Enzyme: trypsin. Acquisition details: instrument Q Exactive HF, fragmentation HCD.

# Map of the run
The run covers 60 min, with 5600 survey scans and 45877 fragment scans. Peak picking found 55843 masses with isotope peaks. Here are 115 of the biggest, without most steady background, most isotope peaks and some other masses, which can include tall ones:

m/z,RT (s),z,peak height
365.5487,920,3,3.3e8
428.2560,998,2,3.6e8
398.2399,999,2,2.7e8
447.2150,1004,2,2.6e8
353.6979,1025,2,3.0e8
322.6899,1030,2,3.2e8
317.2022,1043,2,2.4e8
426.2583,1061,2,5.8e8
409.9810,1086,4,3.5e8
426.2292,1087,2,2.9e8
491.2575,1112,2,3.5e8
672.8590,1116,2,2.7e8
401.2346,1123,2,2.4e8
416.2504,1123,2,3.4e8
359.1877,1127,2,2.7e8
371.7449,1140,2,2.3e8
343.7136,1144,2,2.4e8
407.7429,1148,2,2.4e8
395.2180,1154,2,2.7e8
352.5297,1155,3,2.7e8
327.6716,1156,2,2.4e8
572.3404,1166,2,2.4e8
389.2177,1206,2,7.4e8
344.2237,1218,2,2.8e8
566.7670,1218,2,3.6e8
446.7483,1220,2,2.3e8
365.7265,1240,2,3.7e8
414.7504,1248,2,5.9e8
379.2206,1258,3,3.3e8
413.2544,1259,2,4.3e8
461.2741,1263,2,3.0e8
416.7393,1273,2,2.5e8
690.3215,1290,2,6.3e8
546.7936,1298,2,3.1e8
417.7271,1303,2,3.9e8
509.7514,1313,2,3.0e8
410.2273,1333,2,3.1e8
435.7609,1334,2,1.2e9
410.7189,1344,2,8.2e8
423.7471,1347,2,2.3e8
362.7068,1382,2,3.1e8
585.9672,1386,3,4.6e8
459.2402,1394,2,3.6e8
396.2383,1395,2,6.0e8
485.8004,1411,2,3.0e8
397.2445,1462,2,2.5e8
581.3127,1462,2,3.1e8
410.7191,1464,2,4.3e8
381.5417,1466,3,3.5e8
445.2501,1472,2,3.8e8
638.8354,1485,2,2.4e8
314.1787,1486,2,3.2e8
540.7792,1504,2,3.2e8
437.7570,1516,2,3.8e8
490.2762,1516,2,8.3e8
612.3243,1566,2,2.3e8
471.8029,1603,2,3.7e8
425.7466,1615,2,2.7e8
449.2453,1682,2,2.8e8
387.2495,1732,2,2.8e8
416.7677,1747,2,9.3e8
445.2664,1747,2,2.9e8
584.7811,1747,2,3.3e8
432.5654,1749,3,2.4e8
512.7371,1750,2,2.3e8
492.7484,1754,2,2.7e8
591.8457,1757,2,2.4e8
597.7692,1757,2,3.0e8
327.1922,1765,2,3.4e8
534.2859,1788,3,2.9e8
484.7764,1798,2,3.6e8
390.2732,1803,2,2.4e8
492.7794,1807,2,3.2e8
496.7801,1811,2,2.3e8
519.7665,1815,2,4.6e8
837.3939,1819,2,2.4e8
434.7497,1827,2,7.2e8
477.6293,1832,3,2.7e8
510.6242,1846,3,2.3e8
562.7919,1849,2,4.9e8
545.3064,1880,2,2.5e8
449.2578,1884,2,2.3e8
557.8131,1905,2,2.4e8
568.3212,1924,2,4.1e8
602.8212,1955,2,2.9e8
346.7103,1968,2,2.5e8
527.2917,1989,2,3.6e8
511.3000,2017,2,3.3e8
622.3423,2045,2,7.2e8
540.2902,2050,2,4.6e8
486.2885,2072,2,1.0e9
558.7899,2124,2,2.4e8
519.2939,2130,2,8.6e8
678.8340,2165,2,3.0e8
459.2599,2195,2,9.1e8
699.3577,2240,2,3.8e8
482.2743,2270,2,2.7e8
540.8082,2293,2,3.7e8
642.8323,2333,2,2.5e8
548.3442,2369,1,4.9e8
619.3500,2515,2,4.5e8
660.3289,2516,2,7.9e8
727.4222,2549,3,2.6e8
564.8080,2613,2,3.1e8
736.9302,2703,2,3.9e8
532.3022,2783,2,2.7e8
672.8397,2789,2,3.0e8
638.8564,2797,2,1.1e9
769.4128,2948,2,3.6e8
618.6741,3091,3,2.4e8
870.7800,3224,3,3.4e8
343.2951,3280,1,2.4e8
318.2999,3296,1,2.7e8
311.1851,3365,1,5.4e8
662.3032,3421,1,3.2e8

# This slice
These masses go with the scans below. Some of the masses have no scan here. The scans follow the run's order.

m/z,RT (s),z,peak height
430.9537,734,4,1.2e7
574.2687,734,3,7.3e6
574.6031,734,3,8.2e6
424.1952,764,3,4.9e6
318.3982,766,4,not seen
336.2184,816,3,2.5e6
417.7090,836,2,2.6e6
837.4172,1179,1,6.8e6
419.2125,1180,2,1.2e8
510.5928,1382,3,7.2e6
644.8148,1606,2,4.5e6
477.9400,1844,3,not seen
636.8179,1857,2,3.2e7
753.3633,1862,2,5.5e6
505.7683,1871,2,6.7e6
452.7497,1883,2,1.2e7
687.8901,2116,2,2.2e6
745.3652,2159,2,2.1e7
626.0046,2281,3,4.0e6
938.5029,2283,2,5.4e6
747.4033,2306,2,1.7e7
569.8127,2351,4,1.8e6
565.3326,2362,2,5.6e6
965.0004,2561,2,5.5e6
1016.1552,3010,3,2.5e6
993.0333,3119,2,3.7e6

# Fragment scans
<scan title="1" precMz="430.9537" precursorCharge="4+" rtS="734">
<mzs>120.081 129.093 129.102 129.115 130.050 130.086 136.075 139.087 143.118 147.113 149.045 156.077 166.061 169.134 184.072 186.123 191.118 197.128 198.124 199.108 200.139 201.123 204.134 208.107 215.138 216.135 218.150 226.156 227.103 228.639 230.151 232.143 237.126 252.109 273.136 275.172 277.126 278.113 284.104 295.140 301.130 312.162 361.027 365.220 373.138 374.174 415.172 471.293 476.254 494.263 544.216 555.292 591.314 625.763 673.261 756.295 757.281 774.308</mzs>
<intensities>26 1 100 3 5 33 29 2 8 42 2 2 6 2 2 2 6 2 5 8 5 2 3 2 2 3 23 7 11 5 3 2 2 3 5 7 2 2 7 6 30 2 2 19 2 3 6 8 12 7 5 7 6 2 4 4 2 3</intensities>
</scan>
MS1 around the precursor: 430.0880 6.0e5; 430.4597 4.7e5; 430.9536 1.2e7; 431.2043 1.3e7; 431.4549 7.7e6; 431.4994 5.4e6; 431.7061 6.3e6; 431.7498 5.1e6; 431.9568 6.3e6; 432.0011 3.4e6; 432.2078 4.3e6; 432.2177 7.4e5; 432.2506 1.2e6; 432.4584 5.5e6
Labelled peaks: immonium F at 120.08, y(1)-H2O at 129.10, y(1)-NH3 at 130.09, immonium Y at 136.08, y(1) at 147.11, int(PE-CO) at 199.11, y(2)-H2O at 200.14, y(2)-NH3 at 201.12, y(2) at 218.15, int(PE) at 227.10, int(TK) at 230.15, int(HN) at 252.11, a(2) at 273.14, b(2) at 301.13, y(3) at 365.22, int(NEE) at 373.14, int(PEF) at 374.17, b(3) at 415.17, y(4)-H2O at 476.25, y(4) at 494.26, b(4) at 544.22, y(5) at 591.31, b(5) at 673.26, b(6)-H2O at 756.30, b(6)-NH3 at 757.28, b(6) at 774.31
Call: YHNEETKNNPEFAK
Conf.: 99%
Other candidates: none in contention

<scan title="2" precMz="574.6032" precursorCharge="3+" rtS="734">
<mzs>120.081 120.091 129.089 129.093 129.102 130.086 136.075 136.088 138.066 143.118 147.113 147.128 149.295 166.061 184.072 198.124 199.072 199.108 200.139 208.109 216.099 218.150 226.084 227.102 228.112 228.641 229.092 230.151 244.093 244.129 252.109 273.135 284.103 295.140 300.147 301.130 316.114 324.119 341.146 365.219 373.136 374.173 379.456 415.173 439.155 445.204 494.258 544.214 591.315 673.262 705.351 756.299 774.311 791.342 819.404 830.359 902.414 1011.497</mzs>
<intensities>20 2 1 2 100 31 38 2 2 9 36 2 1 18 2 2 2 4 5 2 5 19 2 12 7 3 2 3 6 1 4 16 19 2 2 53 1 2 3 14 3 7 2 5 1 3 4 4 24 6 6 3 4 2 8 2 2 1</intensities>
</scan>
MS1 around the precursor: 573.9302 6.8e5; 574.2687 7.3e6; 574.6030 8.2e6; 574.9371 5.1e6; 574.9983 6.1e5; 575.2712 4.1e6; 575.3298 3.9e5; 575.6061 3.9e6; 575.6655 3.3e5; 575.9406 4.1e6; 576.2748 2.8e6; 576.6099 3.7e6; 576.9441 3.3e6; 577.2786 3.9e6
Labelled peaks: immonium F at 120.08, y(1)-H2O at 129.10, y(1)-NH3 at 130.09, immonium Y at 136.08, y(1) at 147.11, int(PE-CO) at 199.11, y(2)-H2O at 200.14, int(NE-CO) at 216.10, y(2) at 218.15, int(NE-H2O) at 226.08, int(PE) at 227.10, int(NN) at 229.09, int(TK) at 230.15, int(NE) at 244.09, int(HN) at 252.11, a(2) at 273.14, b(2) at 301.13, int(NPE) at 341.15, y(3) at 365.22, int(NEE) at 373.14, int(PEF) at 374.17, b(3) at 415.17, y(4) at 494.26, b(4) at 544.21, y(5) at 591.32, b(5) at 673.26, y(6) at 705.35, b(6)-H2O at 756.30, b(6) at 774.31, y(7) at 819.40, b(7) at 902.41
Call: YHNEETKNNPEFAK with an M+1 precursor
Conf.: 99%
Other candidates: none in contention

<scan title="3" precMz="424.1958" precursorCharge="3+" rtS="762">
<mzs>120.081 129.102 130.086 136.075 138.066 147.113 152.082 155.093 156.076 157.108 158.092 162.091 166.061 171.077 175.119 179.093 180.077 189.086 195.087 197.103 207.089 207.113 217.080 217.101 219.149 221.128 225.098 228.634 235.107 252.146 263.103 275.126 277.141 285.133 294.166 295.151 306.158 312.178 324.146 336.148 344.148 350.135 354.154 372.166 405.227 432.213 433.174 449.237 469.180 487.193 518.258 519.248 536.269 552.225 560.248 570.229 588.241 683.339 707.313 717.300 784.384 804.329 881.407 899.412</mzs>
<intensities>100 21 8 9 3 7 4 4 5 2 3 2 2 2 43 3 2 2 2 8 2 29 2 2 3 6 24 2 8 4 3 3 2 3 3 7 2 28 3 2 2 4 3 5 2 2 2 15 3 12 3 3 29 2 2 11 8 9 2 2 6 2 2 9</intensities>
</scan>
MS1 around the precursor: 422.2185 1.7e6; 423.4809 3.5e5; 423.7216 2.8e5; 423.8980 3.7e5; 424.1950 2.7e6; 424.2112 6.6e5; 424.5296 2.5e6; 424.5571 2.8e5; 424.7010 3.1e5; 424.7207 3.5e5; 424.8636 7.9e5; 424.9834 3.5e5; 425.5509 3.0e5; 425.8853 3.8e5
Labelled peaks: immonium F at 120.08, y(1)-H2O at 157.11, y(1)-NH3 at 158.09, y(1) at 175.12, int(DT-CO) at 189.09, a(2) at 197.10, b(2)-H2O at 207.09, int(SF-CO) at 207.11, int(DT) at 217.08, b(2) at 225.10, int(SF) at 235.11, int(FD) at 263.10, int(HH) at 275.13, y(2)-H2O at 294.17, y(2)-NH3 at 295.15, y(2) at 312.18, int(SFD) at 350.14, b(3)-H2O at 354.15, b(3) at 372.17, y(3)-NH3 at 432.21, y(3) at 449.24, b(4)-H2O at 469.18, b(4) at 487.19, y(4)-H2O at 518.26, y(4)-NH3 at 519.25, y(4) at 536.27, a(5) at 560.25, b(5)-H2O at 570.23, b(5) at 588.24, y(5) at 683.34, b(6)-H2O at 717.30, y(6) at 784.38, b(7)-H2O at 804.33, y(7)-H2O at 881.41, y(7) at 899.41
Call: HSFDTFSHHR
Conf.: 99%
Other candidates: none in contention

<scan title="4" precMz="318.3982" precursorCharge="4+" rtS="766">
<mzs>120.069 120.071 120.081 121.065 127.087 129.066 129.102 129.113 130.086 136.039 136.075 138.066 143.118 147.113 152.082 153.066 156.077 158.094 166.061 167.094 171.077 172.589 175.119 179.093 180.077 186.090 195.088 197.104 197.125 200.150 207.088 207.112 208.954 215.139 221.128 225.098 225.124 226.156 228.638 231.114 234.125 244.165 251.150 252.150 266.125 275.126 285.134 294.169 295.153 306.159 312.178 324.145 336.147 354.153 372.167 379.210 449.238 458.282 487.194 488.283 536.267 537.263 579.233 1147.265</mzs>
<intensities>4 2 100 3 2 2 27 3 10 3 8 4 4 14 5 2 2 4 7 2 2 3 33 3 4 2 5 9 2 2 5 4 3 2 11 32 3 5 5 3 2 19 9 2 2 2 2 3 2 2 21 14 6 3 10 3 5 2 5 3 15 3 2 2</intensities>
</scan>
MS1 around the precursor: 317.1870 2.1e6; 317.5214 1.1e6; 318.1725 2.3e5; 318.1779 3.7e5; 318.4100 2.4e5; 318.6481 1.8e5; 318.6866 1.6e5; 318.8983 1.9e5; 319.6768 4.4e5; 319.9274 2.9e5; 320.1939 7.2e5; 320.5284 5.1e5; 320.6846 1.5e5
The same neutral mass as scan 3, at another charge and at about the same time. Shared peaks include that scan's b(2), b(3), b(4), y(1), y(2), y(3) and y(4).
Labelled peaks: immonium F at 120.08, immonium R at 129.11, y(1)-NH3 at 158.09, y(1) at 175.12, a(2) at 197.10, b(2)-H2O at 207.09, b(2) at 225.10, y(3)++ at 225.12, int(HH) at 275.13, y(2)-H2O at 294.17, y(2)-NH3 at 295.15, y(2) at 312.18, b(3)-H2O at 354.15, b(3) at 372.17, y(3) at 449.24, b(4) at 487.19, y(4) at 536.27
Call: HSFDTFSHHR
Conf.: 99%
Other candidates: none in contention

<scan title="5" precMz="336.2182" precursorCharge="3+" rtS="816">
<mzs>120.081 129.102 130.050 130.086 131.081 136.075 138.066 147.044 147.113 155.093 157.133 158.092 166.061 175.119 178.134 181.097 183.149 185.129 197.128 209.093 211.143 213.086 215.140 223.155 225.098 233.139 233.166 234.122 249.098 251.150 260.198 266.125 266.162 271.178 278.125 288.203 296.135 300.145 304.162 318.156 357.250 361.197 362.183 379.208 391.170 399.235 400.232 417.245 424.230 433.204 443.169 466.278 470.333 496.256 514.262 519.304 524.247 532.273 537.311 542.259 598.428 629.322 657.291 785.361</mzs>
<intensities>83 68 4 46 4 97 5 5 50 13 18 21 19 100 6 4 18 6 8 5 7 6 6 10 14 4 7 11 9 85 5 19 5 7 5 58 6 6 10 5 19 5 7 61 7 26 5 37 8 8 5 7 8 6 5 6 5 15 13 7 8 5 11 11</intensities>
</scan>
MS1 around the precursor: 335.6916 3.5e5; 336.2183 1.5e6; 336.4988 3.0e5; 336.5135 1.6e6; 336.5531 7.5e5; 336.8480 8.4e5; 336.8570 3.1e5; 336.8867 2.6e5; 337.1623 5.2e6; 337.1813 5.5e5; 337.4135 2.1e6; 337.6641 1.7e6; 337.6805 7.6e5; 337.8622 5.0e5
Labelled peaks: y(1)-H2O at 129.10, y(1)-NH3 at 130.09, y(1) at 147.11, a(2) at 157.13, b(2) at 185.13, y(2) at 260.20, y(3) at 357.25, y(4) at 470.33, b(5)-H2O at 519.30, b(5) at 537.31, y(5) at 598.43
Call: LASHKLPIK
Conf.: 99%
Other candidates: none in contention

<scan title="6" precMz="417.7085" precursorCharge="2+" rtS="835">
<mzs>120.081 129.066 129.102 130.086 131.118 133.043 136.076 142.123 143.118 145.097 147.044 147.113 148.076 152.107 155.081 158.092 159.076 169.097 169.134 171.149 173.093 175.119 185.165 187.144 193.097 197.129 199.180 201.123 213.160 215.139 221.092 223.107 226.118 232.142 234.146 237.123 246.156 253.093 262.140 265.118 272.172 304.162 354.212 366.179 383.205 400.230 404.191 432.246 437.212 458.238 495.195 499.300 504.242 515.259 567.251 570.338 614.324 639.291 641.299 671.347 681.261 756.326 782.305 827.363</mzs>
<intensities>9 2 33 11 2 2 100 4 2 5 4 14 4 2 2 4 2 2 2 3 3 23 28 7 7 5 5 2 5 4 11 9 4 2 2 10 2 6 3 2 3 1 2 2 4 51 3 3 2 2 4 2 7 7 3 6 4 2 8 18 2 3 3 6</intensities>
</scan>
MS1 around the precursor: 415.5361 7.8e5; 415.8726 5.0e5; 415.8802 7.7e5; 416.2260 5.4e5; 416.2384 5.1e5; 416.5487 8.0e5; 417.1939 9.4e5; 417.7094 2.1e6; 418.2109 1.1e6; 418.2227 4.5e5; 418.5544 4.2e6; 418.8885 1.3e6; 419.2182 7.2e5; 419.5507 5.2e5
Labelled peaks: immonium Y at 136.08, y(1)-NH3 at 158.09, y(1) at 175.12, a(2) at 193.10, b(2) at 221.09, int(PQ) at 226.12, y(3)-NH3 at 383.21, y(3) at 400.23, y(4) at 515.26, y(5) at 614.32, y(6) at 671.35
Call: YGVDPQR
Conf.: 99%
Other candidates: none in contention

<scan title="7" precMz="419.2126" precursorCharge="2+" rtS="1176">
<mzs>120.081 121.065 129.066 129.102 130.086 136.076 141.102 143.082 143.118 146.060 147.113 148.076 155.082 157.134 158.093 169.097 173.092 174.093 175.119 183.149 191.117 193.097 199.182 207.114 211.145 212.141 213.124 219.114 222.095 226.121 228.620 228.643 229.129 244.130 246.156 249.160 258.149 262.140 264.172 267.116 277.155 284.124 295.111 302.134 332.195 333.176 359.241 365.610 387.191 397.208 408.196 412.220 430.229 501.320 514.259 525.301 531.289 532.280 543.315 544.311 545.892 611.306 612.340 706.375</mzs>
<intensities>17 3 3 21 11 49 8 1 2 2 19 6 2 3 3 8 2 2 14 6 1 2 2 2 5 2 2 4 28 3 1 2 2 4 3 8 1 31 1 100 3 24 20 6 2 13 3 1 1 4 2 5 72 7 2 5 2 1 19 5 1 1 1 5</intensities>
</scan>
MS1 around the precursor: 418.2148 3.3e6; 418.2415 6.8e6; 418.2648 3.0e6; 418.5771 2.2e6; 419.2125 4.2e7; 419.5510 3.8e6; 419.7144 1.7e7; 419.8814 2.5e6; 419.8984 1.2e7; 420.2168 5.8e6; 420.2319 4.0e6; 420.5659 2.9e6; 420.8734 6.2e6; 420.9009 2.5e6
Labelled peaks: y(1)-H2O at 129.10, y(1)-NH3 at 130.09, immonium Y at 136.08, int(PA-CO) at 141.10, y(1) at 147.11, int(PA) at 169.10, int(LP-CO) at 183.15, int(LP) at 211.15, y(2)-H2O at 244.13, int(YL-CO) at 249.16, y(2) at 262.14, a(2) at 267.12, int(YL) at 277.16, int(PAD) at 284.12, b(2) at 295.11, y(3) at 333.18, int(LPAD) at 397.21, b(3) at 408.20, y(4)-H2O at 412.22, y(4) at 430.23, y(5)-H2O at 525.30, y(5) at 543.32, y(6) at 706.38
Call: MYLPADK
Conf.: 99%
Other candidates: none in contention

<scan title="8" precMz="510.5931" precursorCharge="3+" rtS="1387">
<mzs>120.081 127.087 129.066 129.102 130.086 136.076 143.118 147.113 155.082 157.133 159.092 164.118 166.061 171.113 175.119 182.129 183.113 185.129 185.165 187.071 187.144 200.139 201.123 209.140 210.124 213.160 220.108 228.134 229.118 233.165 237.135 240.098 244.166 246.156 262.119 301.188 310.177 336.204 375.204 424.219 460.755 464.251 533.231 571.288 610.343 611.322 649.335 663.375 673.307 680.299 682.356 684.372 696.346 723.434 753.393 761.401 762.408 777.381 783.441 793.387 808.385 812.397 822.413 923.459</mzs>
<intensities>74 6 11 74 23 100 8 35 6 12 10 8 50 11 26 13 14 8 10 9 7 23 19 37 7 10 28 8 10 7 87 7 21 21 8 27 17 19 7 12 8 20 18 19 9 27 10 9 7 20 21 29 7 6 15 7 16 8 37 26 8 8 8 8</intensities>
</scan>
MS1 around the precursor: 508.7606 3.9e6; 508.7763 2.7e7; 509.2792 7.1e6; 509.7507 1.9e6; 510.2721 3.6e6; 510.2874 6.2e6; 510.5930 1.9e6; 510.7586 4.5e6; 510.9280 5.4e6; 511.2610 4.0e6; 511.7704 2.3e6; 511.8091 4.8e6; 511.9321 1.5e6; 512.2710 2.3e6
Labelled peaks: immonium F at 120.08, y(1)-H2O at 129.10, y(1)-NH3 at 130.09, immonium Y at 136.08, y(1) at 147.11, b(2)-H2O at 182.13, b(2)-NH3 at 183.11, b(2) at 200.14, y(2) at 244.17, y(3) at 301.19, y(4) at 464.25, y(5) at 611.32, y(6) at 682.36, y(7) at 753.39, b(7) at 777.38
Call: AKVEYGEAAFYGPK
Conf.: 99%
Other candidates: none in contention
Looks chimeric with: VHVIFNYK [z=2] - b(2) at 237.14, y(2) at 310.18, b(3) at 336.20, y(3) at 424.22, y(4) at 571.29, y(5) at 684.37, y(6) at 783.44

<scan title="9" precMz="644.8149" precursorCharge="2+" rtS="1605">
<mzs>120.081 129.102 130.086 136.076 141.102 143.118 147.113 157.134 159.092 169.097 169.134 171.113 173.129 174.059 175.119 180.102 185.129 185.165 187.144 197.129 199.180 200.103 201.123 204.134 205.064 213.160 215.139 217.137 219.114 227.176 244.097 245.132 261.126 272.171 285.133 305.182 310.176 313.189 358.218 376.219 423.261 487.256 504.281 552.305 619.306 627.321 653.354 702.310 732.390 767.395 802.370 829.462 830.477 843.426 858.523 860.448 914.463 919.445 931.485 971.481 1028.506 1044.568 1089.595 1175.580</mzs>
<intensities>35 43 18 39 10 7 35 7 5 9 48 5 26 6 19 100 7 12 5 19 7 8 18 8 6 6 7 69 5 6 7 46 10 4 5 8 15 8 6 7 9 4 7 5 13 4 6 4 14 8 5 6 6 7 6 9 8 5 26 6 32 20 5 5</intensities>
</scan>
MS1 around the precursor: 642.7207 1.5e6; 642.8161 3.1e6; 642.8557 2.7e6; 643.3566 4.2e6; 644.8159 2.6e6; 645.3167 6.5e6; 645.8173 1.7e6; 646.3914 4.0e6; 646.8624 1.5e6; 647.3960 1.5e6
Labelled peaks: immonium F at 120.08, y(1)-H2O at 129.10, y(1)-NH3 at 130.09, immonium Y at 136.08, y(1) at 147.11, b(2)-CH4SO at 197.13, b(2) at 261.13, y(2) at 310.18, y(3) at 423.26, y(4) at 552.31, y(5) at 653.35, y(6) at 767.40, b(8)-CH4SO at 802.37, y(7) at 914.46, y(8) at 971.48, y(9) at 1028.51
Call: LM(ox)GGFNTELYK
Conf.: 99%
Other candidates: none in contention

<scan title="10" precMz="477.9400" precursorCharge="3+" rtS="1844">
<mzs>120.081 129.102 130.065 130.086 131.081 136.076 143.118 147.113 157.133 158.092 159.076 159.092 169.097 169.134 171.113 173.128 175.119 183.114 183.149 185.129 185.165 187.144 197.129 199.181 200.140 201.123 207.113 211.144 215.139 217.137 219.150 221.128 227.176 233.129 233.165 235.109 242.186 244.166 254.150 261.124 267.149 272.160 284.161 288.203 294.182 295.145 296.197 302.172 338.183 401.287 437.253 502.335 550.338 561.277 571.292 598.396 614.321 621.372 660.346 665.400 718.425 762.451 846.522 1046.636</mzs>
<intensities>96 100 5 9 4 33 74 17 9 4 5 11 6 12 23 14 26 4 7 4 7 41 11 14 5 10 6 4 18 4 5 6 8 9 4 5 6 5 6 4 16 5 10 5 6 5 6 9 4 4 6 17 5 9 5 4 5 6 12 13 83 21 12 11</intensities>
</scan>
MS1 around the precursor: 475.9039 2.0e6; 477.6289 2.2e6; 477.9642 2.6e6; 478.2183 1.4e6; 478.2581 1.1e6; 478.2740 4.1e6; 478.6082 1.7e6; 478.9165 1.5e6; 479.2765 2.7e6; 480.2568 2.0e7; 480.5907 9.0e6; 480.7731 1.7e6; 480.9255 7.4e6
Labelled peaks: immonium Y at 136.08, y(1)-NH3 at 158.09, y(1) at 175.12, y(2) at 288.20, y(3) at 401.29, y(4) at 502.34, b(5) at 571.29, y(5) at 665.40, y(6) at 762.45
Call: MDKPVVPYTILR
Conf.: 90%
Other candidates: none in contention
Looks chimeric with: AVTLSLKPAIVYR [z=3] - b(2) at 171.11, b(3) at 272.16, y(2) at 338.18, y(3) at 437.25, y(4) at 550.34, y(5) at 621.37, y(6) at 718.43, y(7) at 846.52, y(9) at 1046.64

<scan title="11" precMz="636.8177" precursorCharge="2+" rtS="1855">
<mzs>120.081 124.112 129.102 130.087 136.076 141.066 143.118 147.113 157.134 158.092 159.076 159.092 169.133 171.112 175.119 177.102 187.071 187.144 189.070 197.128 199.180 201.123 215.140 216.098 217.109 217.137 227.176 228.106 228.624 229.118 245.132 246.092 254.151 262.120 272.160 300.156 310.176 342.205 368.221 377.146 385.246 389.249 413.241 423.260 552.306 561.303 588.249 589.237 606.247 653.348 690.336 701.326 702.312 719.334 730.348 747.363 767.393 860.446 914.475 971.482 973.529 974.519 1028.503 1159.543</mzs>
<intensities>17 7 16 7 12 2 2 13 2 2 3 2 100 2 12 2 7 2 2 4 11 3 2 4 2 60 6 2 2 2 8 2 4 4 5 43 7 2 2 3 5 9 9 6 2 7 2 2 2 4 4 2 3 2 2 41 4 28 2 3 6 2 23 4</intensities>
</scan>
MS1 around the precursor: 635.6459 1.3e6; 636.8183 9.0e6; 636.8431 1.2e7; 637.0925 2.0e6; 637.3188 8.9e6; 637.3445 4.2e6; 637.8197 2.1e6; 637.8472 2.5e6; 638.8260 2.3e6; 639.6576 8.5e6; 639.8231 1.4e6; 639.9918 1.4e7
Relative to scan 9, the neutral mass is about 15.99 Da lighter. Recurring here: that scan's y(1), y(2), y(3), y(4), y(5), y(6), y(8) and y(9). Moved by the same mass: that scan's b(2) to 245.13.
Labelled peaks: immonium F at 120.08, y(1)-H2O at 129.10, y(1)-NH3 at 130.09, immonium Y at 136.08, y(1) at 147.11, a(2) at 217.14, b(2) at 245.13, int(MGG) at 246.09, int(GGF) at 262.12, y(2) at 310.18, y(3) at 423.26, y(4) at 552.31, y(5) at 653.35, y(6) at 767.39, y(8) at 971.48, y(9) at 1028.50, y(10) at 1159.54
Call: LMGGFNTELYK
Conf.: 99%
Other candidates: none in contention

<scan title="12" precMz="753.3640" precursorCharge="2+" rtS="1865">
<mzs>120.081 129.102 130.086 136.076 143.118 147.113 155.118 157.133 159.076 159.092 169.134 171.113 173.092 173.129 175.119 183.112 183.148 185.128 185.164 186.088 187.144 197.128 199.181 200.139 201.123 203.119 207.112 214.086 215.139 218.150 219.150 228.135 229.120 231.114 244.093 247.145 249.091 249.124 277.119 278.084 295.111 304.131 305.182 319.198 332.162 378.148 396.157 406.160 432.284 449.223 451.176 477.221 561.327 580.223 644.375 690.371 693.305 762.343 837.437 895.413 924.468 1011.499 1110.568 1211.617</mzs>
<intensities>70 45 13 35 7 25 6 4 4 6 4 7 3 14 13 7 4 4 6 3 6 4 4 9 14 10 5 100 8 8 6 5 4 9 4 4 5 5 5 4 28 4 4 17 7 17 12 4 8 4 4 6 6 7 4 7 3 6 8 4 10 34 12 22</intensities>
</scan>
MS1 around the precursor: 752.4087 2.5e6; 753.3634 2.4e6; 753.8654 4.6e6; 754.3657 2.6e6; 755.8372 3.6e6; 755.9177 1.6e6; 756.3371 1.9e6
Labelled peaks: immonium F at 120.08, y(1)-H2O at 129.10, y(1)-NH3 at 130.09, y(1) at 147.11, int(TA) at 173.09, int(IT-CO) at 187.14, int(IT-H2O) at 197.13, y(2)-H2O at 200.14, y(2)-NH3 at 201.12, int(IT) at 215.14, y(2) at 218.15, b(2)-CH4SO at 231.11, int(M(ox)T) at 249.09, int(FE-CO) at 249.12, int(FE) at 277.12, b(2) at 295.11, y(3) at 319.20, b(3)-CH4SO at 332.16, b(3)-H2O at 378.15, b(3) at 396.16, int(FEE) at 406.16, y(4) at 432.28, b(4)-H2O at 477.22, y(5) at 561.33, y(6) at 690.37, y(7) at 837.44, y(8) at 924.47, y(9) at 1011.50, y(10) at 1110.57, y(11) at 1211.62
Call: FM(ox)TVSSFEEITAK
Conf.: 99%
Other candidates: none in contention

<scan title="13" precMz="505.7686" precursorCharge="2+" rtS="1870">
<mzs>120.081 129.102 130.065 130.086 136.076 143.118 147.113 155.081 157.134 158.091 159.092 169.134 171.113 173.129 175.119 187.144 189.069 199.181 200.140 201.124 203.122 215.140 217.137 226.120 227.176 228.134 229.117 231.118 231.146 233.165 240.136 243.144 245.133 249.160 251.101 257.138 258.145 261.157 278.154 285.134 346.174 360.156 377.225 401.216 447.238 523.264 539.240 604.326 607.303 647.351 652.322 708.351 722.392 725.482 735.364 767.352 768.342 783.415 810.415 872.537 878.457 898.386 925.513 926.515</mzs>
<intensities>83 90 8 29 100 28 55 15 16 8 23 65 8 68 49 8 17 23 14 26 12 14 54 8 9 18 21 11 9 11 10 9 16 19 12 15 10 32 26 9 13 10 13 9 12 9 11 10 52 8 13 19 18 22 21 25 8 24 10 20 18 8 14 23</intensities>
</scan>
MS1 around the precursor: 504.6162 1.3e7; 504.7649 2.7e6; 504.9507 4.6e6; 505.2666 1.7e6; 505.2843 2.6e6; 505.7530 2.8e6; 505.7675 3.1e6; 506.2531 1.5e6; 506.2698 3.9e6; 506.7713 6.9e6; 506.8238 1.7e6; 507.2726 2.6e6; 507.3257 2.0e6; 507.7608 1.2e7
Labelled peaks: y(1)-H2O at 129.10, y(1)-NH3 at 130.09, immonium Y at 136.08, y(1) at 147.11, immonium W at 159.09, a(2) at 173.13, b(2) at 201.12, y(2)-H2O at 243.14, y(2) at 261.16, b(3)-H2O at 346.17, y(3) at 447.24, y(5) at 647.35, y(6) at 810.42
Call: SIYSIWNK
Conf.: 80%
Other candidates: none in contention

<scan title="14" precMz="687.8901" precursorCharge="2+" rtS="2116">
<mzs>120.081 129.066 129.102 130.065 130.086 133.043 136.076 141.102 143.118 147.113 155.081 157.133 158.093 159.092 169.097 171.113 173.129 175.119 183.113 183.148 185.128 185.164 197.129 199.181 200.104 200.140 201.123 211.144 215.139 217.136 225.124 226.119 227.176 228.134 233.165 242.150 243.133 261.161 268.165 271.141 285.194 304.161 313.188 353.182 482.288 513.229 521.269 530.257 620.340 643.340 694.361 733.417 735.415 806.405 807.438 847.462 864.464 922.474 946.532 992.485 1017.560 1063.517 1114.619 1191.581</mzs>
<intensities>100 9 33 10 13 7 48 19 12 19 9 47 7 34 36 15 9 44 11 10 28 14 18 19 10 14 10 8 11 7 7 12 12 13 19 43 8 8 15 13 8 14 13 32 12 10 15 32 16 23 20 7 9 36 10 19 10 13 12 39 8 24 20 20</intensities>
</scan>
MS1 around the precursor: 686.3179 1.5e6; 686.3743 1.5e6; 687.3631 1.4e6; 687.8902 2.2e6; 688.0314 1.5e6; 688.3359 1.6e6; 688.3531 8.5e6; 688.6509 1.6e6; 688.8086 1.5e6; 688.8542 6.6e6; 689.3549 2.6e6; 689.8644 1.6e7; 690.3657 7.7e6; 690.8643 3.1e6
Labelled peaks: immonium F at 120.08, y(1)-NH3 at 158.09, y(1) at 175.12, a(2) at 233.17, b(2) at 261.16, int(PAV) at 268.17, y(5) at 521.27, y(6) at 620.34, y(7) at 733.42, y(8) at 847.46, y(9) at 946.53, y(10) at 1017.56, y(11) at 1114.62
Call: IFPAVNIVASSTR
Conf.: 99%
Other candidates: none in contention

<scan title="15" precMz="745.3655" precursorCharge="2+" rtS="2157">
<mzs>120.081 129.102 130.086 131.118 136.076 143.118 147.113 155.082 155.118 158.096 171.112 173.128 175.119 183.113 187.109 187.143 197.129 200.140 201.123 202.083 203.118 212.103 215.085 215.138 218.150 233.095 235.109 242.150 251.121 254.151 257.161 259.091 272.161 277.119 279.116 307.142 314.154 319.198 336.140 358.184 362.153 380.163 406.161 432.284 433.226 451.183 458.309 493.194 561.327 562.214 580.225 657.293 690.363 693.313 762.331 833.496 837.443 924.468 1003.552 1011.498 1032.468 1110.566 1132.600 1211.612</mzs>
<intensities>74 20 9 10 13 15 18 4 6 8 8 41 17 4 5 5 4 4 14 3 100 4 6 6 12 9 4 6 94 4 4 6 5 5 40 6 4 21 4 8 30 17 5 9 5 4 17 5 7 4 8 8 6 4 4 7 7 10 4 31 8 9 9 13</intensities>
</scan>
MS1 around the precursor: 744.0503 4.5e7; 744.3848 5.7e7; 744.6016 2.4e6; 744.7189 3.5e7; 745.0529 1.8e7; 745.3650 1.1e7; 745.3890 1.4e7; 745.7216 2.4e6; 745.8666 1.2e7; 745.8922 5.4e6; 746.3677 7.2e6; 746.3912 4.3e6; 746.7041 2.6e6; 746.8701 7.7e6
Against scan 12, this peptide measures about 16.00 Da lighter. Recurring here: that scan's y(4), y(5), y(6), y(7), y(8), y(9), y(10) and y(11). Shifted by that mass: that scan's b(2) to 279.12, b(3) to 380.16.
Labelled peaks: immonium F at 120.08, y(1)-H2O at 129.10, y(1)-NH3 at 130.09, y(1) at 147.11, int(VS) at 187.11, int(IT-CO) at 187.14, int(IT-H2O) at 197.13, y(2)-H2O at 200.14, y(2)-NH3 at 201.12, int(MT-H2O) at 215.09, int(IT) at 215.14, y(2) at 218.15, int(MT) at 233.10, int(SF) at 235.11, a(2) at 251.12, int(EE) at 259.09, int(FE) at 277.12, b(2) at 279.12, y(3) at 319.20, b(3)-H2O at 362.15, b(3) at 380.16, int(FEE) at 406.16, y(4) at 432.28, int(SSFE) at 451.18, int(SFEE) at 493.19, y(5) at 561.33, y(6) at 690.36, y(7) at 837.44, y(8) at 924.47, y(9) at 1011.50, y(10) at 1110.57, y(11) at 1211.61
Call: FMTVSSFEEITAK
Conf.: 99%
Other candidates: none in contention

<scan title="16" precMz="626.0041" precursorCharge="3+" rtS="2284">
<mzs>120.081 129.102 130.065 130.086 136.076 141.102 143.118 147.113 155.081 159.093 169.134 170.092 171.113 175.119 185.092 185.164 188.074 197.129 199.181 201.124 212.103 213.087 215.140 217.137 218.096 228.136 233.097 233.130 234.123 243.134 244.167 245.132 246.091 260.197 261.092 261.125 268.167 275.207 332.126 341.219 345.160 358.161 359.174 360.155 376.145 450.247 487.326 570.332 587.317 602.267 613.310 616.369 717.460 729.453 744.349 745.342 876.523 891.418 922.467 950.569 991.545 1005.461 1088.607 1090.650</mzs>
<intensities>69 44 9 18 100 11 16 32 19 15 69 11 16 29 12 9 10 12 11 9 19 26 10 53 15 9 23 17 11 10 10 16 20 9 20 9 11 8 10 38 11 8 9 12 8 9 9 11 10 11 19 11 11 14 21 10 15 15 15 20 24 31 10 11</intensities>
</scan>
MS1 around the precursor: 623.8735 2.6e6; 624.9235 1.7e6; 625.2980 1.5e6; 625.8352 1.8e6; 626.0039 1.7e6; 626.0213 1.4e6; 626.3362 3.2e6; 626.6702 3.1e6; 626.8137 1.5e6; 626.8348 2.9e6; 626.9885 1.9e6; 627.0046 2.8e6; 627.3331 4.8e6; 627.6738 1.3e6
Labelled peaks: y(1)-H2O at 129.10, y(1)-NH3 at 130.09, y(1) at 147.11, y(3)++ at 171.11, a(2) at 218.10, y(2) at 244.17, b(2) at 246.09, y(3) at 341.22, b(3) at 345.16, y(6) at 570.33, b(6) at 602.27, y(10) at 950.57
Call: NMVADAPNLPGILGATPPK
Conf.: 90%
Other candidates: none in contention

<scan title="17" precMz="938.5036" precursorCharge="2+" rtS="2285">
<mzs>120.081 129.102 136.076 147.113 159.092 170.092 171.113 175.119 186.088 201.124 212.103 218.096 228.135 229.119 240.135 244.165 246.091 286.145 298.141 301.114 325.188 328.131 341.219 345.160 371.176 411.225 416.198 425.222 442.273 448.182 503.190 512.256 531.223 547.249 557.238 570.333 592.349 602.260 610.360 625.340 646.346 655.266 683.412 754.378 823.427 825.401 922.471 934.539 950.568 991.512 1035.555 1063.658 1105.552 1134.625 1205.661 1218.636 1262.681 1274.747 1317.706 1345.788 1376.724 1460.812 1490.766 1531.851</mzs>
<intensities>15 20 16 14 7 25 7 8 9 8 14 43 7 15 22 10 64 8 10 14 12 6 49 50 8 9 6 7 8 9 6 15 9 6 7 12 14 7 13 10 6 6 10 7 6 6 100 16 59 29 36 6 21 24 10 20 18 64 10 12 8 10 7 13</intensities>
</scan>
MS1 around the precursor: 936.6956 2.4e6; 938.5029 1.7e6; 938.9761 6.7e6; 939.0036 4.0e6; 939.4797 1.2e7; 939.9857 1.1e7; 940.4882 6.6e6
The same neutral mass as scan 16, at another charge and at about the same time. Recurring here: that scan's b(2), b(3), b(6), y(1), y(2), y(3), y(6) and y(10).
Labelled peaks: y(1)-H2O at 129.10, y(1) at 147.11, int(VA) at 171.11, int(PN) at 212.10, a(2) at 218.10, int(NL) at 228.14, y(2) at 244.17, b(2) at 246.09, int(PNL) at 325.19, b(3)-NH3 at 328.13, y(3) at 341.22, b(3) at 345.16, b(4) at 416.20, b(5) at 531.22, y(6) at 570.33, int(PNLPGI) at 592.35, b(6) at 602.26, y(7) at 683.41, y(10) at 950.57, y(11) at 1063.66, y(13) at 1274.75, y(14) at 1345.79, y(15) at 1460.81, y(16) at 1531.85
Call: NMVADAPNLPGILGATPPK
Conf.: 99%
Other candidates: none in contention
Looks chimeric with: IDGQFVINPTFEQLEK [z=2] - b(2) at 229.12, y(5) at 646.35, y(8) at 991.51, y(9) at 1105.55, y(10) at 1218.64, y(11) at 1317.71

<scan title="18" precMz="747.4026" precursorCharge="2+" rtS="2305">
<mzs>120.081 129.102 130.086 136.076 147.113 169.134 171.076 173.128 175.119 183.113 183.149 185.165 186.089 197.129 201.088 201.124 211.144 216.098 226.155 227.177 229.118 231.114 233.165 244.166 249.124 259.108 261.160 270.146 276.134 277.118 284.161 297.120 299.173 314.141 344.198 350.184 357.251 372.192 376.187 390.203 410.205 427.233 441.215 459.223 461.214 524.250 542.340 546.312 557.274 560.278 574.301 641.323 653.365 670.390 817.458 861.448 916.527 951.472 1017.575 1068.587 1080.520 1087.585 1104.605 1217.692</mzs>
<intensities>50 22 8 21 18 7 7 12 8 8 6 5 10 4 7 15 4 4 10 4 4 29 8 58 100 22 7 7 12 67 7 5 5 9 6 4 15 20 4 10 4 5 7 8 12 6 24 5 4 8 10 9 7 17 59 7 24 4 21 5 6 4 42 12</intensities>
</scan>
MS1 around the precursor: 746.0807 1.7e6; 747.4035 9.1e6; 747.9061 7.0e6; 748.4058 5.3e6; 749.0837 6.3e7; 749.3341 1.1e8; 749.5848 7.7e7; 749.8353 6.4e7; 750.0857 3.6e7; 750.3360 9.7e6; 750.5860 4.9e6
Labelled peaks: immonium F at 120.08, y(1)-H2O at 129.10, y(1)-NH3 at 130.09, y(1) at 147.11, int(LS-CO) at 173.13, int(LS-H2O) at 183.11, int(LP-CO) at 183.15, int(QG) at 186.09, int(LS) at 201.12, int(LP) at 211.14, y(2)-H2O at 226.16, int(FL-CO) at 233.17, y(2) at 244.17, a(2) at 249.12, b(2)-H2O at 259.11, int(FL) at 261.16, int(FQ) at 276.13, b(2) at 277.12, int(GQL) at 299.17, y(3) at 357.25, b(3)-H2O at 372.19, b(3) at 390.20, int(QGQL) at 427.23, b(4)-H2O at 459.22, int(FQGQ) at 461.21, b(5)-H2O at 560.28, y(6)-NH3 at 653.37, y(6) at 670.39, y(7) at 817.46, y(8) at 916.53, y(9) at 1017.58, y(10)-NH3 at 1087.59, y(10) at 1104.61, y(11) at 1217.69
Call: EFLSTVFQGQLPK
Conf.: 99%
Other candidates: none in contention

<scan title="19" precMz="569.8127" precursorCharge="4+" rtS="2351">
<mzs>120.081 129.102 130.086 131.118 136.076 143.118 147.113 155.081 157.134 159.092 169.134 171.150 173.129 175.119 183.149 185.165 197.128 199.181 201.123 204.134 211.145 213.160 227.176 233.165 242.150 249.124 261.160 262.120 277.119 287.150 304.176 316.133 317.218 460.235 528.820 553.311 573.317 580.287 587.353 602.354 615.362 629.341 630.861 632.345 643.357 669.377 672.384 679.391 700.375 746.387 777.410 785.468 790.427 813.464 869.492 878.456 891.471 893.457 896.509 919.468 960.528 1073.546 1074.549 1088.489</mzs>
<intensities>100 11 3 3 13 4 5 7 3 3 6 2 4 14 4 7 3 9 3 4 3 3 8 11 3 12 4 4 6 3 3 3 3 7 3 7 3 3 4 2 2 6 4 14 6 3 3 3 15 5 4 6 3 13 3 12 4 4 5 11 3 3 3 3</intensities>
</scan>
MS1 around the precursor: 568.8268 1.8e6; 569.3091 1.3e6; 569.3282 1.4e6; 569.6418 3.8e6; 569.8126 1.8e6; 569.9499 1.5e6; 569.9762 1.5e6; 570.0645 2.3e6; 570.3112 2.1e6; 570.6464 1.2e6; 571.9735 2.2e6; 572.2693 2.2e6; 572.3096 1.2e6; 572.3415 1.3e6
Labelled peaks: immonium F at 120.08, int(PG) at 155.08, int(TV-CO) at 173.13, y(1) at 175.12, int(PL-CO) at 183.15, int(TV) at 201.12, int(PL) at 211.15, a(2) at 249.12, int(GFG) at 262.12, b(2) at 277.12, int(FR) at 304.18, b(7)++ at 460.24, y(10)++ at 528.82, b(4) at 580.29, y(11)++ at 602.35, y(12)++ at 630.86, y(6)-NH3 at 669.38, y(13)++ at 679.39, b(13)++ at 746.39, y(7) at 785.47, b(6) at 790.43, y(8)-NH3 at 869.49, a(7) at 891.47, b(7) at 919.47, b(9) at 1073.55, b(9) isotope at 1074.55
Call: FEFRPLEPGFGITVGNALRR
Conf.: 90%
Other candidates: none in contention

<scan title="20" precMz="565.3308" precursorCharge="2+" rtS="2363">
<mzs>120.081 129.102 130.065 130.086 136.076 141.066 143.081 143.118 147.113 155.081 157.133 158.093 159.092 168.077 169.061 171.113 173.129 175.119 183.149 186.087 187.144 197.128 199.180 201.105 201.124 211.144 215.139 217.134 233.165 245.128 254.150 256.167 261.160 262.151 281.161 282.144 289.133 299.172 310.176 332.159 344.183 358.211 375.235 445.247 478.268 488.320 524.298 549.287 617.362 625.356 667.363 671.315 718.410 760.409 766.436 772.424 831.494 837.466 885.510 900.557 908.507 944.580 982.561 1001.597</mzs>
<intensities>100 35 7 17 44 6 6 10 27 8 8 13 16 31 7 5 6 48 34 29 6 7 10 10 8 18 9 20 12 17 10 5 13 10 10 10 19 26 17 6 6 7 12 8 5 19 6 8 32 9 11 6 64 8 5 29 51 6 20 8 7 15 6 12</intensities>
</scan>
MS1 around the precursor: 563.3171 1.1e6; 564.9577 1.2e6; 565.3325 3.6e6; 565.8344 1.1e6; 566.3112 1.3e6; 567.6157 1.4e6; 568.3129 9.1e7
Labelled peaks: a(2) at 158.09, b(2)-H2O at 168.08, b(2)-NH3 at 169.06, y(1) at 175.12, b(2) at 186.09, y(2) at 262.15, b(3)-H2O at 281.16, b(3)-NH3 at 282.14, b(3) at 299.17, int(LTE) at 344.18, y(3)-NH3 at 358.21, y(3) at 375.24, y(4) at 488.32, y(5) at 617.36, y(6) at 718.41, y(7) at 831.49, y(8) at 944.58, y(9) at 1001.60
Call: QGILTEILSR
Conf.: 99%
Other candidates: none in contention

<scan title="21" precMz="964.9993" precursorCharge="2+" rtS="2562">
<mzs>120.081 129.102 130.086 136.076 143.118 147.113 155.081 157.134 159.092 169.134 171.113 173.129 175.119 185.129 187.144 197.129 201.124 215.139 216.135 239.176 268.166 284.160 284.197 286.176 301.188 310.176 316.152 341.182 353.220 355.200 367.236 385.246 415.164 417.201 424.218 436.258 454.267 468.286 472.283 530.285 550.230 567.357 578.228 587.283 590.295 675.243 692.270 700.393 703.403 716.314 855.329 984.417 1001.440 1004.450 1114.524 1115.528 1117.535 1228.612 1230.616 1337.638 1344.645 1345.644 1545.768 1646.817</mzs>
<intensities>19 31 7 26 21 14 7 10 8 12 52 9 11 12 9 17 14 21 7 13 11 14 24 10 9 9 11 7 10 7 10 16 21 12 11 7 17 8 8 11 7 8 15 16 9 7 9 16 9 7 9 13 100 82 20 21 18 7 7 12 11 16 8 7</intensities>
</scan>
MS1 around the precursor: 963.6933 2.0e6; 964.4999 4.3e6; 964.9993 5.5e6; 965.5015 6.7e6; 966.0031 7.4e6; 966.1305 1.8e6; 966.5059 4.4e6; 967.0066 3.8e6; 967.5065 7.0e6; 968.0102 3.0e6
Labelled peaks: y(1)-H2O at 129.10, y(1)-NH3 at 130.09, immonium Y at 136.08, a(2) at 143.12, y(1) at 147.11, int(PG) at 155.08, int(AL-CO) at 157.13, b(2) at 171.11, int(SL-CO) at 173.13, int(AL) at 185.13, int(LT-CO) at 187.14, int(LT-H2O) at 197.13, int(SL) at 201.12, int(LT) at 215.14, int(IPG) at 268.17, b(3) at 284.20, int(ALT) at 286.18, y(2) at 310.18, int(SLD) at 316.15, b(4)-H2O at 367.24, b(4) at 385.25, int(PGME) at 415.16, int(TSLD) at 417.20, y(3) at 424.22, b(5)-H2O at 454.27, int(PGMEY) at 578.23, y(4) at 587.28, int(PGMEYN) at 692.27, b(7) at 700.39, y(8)-NH3 at 984.42, y(8) at 1001.44, y(9) at 1114.52, y(9) isotope at 1115.53
Call: VALTSLDIIPGMEYNYK with an M+2 precursor
Conf.: 99%
Other candidates: none in contention

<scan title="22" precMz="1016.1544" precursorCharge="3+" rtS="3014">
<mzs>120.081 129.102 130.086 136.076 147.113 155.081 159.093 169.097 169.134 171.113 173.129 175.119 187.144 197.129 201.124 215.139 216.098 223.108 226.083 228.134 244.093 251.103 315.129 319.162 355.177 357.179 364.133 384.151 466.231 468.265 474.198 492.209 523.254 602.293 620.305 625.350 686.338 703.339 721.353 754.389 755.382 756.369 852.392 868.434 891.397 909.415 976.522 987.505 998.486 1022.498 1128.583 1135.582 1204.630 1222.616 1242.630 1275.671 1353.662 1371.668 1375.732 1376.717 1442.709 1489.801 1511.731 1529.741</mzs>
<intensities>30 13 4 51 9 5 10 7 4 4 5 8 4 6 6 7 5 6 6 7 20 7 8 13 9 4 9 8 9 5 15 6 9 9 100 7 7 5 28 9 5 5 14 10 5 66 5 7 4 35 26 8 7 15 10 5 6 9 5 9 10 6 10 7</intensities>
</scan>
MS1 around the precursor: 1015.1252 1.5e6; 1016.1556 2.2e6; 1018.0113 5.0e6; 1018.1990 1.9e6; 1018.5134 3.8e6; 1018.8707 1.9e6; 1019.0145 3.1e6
Labelled peaks: immonium F at 120.08, y(1)-H2O at 129.10, y(1)-NH3 at 130.09, immonium Y at 136.08, y(1) at 147.11, int(PG) at 155.08, b(2) at 171.11, int(SI-CO) at 173.13, int(SI) at 201.12, int(EN-CO) at 216.10, int(SY-CO) at 223.11, int(EN-H2O) at 226.08, int(IN) at 228.13, int(EN) at 244.09, int(SY) at 251.10, int(NEA) at 315.13, y(3) at 319.16, int(IEN) at 357.18, y(4) at 466.23, int(PGFGD) at 474.20, y(5) at 523.25, y(6)-H2O at 602.29, y(6) at 620.31, b(6) at 625.35, b(12)++ at 686.34, y(7)-H2O at 703.34, y(7) at 721.35, b(7) at 754.39, b(14)-H2O++ at 756.37, y(8) at 852.39, b(8) at 868.43, y(9)-H2O at 891.40, y(9) at 909.42, y(10) at 1022.50, b(10) at 1128.58, y(11) at 1135.58, y(12) at 1222.62, b(11) at 1242.63, y(13) at 1353.66, b(12) at 1371.67, b(13) at 1442.71, b(14)-H2O at 1511.73, b(14) at 1529.74
Call: GLFHGIENFINEASYMSILGMTPGFGDK with an M+1 precursor
Conf.: 95%
Other candidates: none in contention

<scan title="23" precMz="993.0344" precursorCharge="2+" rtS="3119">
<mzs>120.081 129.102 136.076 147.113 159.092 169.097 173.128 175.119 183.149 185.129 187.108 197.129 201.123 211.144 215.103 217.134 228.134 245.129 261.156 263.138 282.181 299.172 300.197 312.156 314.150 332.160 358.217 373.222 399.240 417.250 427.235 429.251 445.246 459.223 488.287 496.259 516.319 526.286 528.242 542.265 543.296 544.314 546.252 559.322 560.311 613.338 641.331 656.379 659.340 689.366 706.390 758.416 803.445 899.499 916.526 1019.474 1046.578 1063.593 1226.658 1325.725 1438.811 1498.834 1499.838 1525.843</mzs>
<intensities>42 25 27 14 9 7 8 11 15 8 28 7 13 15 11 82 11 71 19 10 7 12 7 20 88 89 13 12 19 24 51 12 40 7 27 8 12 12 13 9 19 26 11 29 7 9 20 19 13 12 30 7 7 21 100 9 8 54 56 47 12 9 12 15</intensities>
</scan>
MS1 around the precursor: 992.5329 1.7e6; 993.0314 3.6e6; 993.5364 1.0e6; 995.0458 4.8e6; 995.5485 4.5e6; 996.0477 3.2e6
Labelled peaks: immonium F at 120.08, y(1)-H2O at 129.10, immonium Y at 136.08, y(1) at 147.11, int(SI-CO) at 173.13, int(PL-CO) at 183.15, a(2) at 187.11, int(VP) at 197.13, int(SI) at 201.12, int(PL) at 211.14, b(2) at 215.10, int(PF-CO) at 217.13, int(NL) at 228.13, int(PF) at 245.13, y(2) at 261.16, int(VY) at 263.14, int(ANL) at 299.17, b(3) at 312.16, int(PFS-H2O) at 314.15, int(PFS) at 332.16, int(PLFA) at 429.25, int(PFSI) at 445.25, b(4) at 459.22, y(4) at 488.29, b(5)-H2O at 528.24, int(PLFAN) at 543.30, int(PFSIV) at 544.31, b(5) at 546.25, y(5) at 559.32, b(6)-H2O at 641.33, int(PLFANL) at 656.38, b(6) at 659.34, y(6)-NH3 at 689.37, y(6) at 706.39, b(7) at 758.42, y(8)-NH3 at 899.50, y(8) at 916.53, y(9)-NH3 at 1046.58, y(9) at 1063.59, y(10) at 1226.66, y(11) at 1325.73, y(12) at 1438.81, y(13) at 1525.84
Call: DVPFSIVYFPLFANLNK with an M+1 precursor
Conf.: 99%
Other candidates: none in contention

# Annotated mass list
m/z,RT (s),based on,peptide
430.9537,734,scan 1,YHNEETKNNPEFAK
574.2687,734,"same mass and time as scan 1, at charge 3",YHNEETKNNPEFAK
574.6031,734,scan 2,YHNEETKNNPEFAK with an M+1 precursor
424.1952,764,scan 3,HSFDTFSHHR
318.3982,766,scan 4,HSFDTFSHHR
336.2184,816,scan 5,LASHKLPIK
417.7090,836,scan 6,YGVDPQR
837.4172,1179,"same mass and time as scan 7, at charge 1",MYLPADK
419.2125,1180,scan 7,MYLPADK
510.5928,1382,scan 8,AKVEYGEAAFYGPK
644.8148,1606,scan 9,LM(ox)GGFNTELYK
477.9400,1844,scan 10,MDKPVVPYTILR
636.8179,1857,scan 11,LMGGFNTELYK
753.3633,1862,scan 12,FM(ox)TVSSFEEITAK
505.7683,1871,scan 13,SIYSIWNK (uncertain)
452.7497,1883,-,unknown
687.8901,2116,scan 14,IFPAVNIVASSTR
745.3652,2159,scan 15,FMTVSSFEEITAK
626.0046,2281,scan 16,NMVADAPNLPGILGATPPK
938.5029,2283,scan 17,NMVADAPNLPGILGATPPK
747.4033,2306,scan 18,EFLSTVFQGQLPK
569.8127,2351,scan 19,FEFRPLEPGFGITVGNALRR
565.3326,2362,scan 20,QGILTEILSR
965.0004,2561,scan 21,VALTSLDIIPGMEYNYK with an M+2 precursor
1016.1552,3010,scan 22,GLFHGIENFINEASYMSILGMTPGFGDK with an M+1 precursor
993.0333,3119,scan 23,DVPFSIVYFPLFANLNK with an M+1 precursor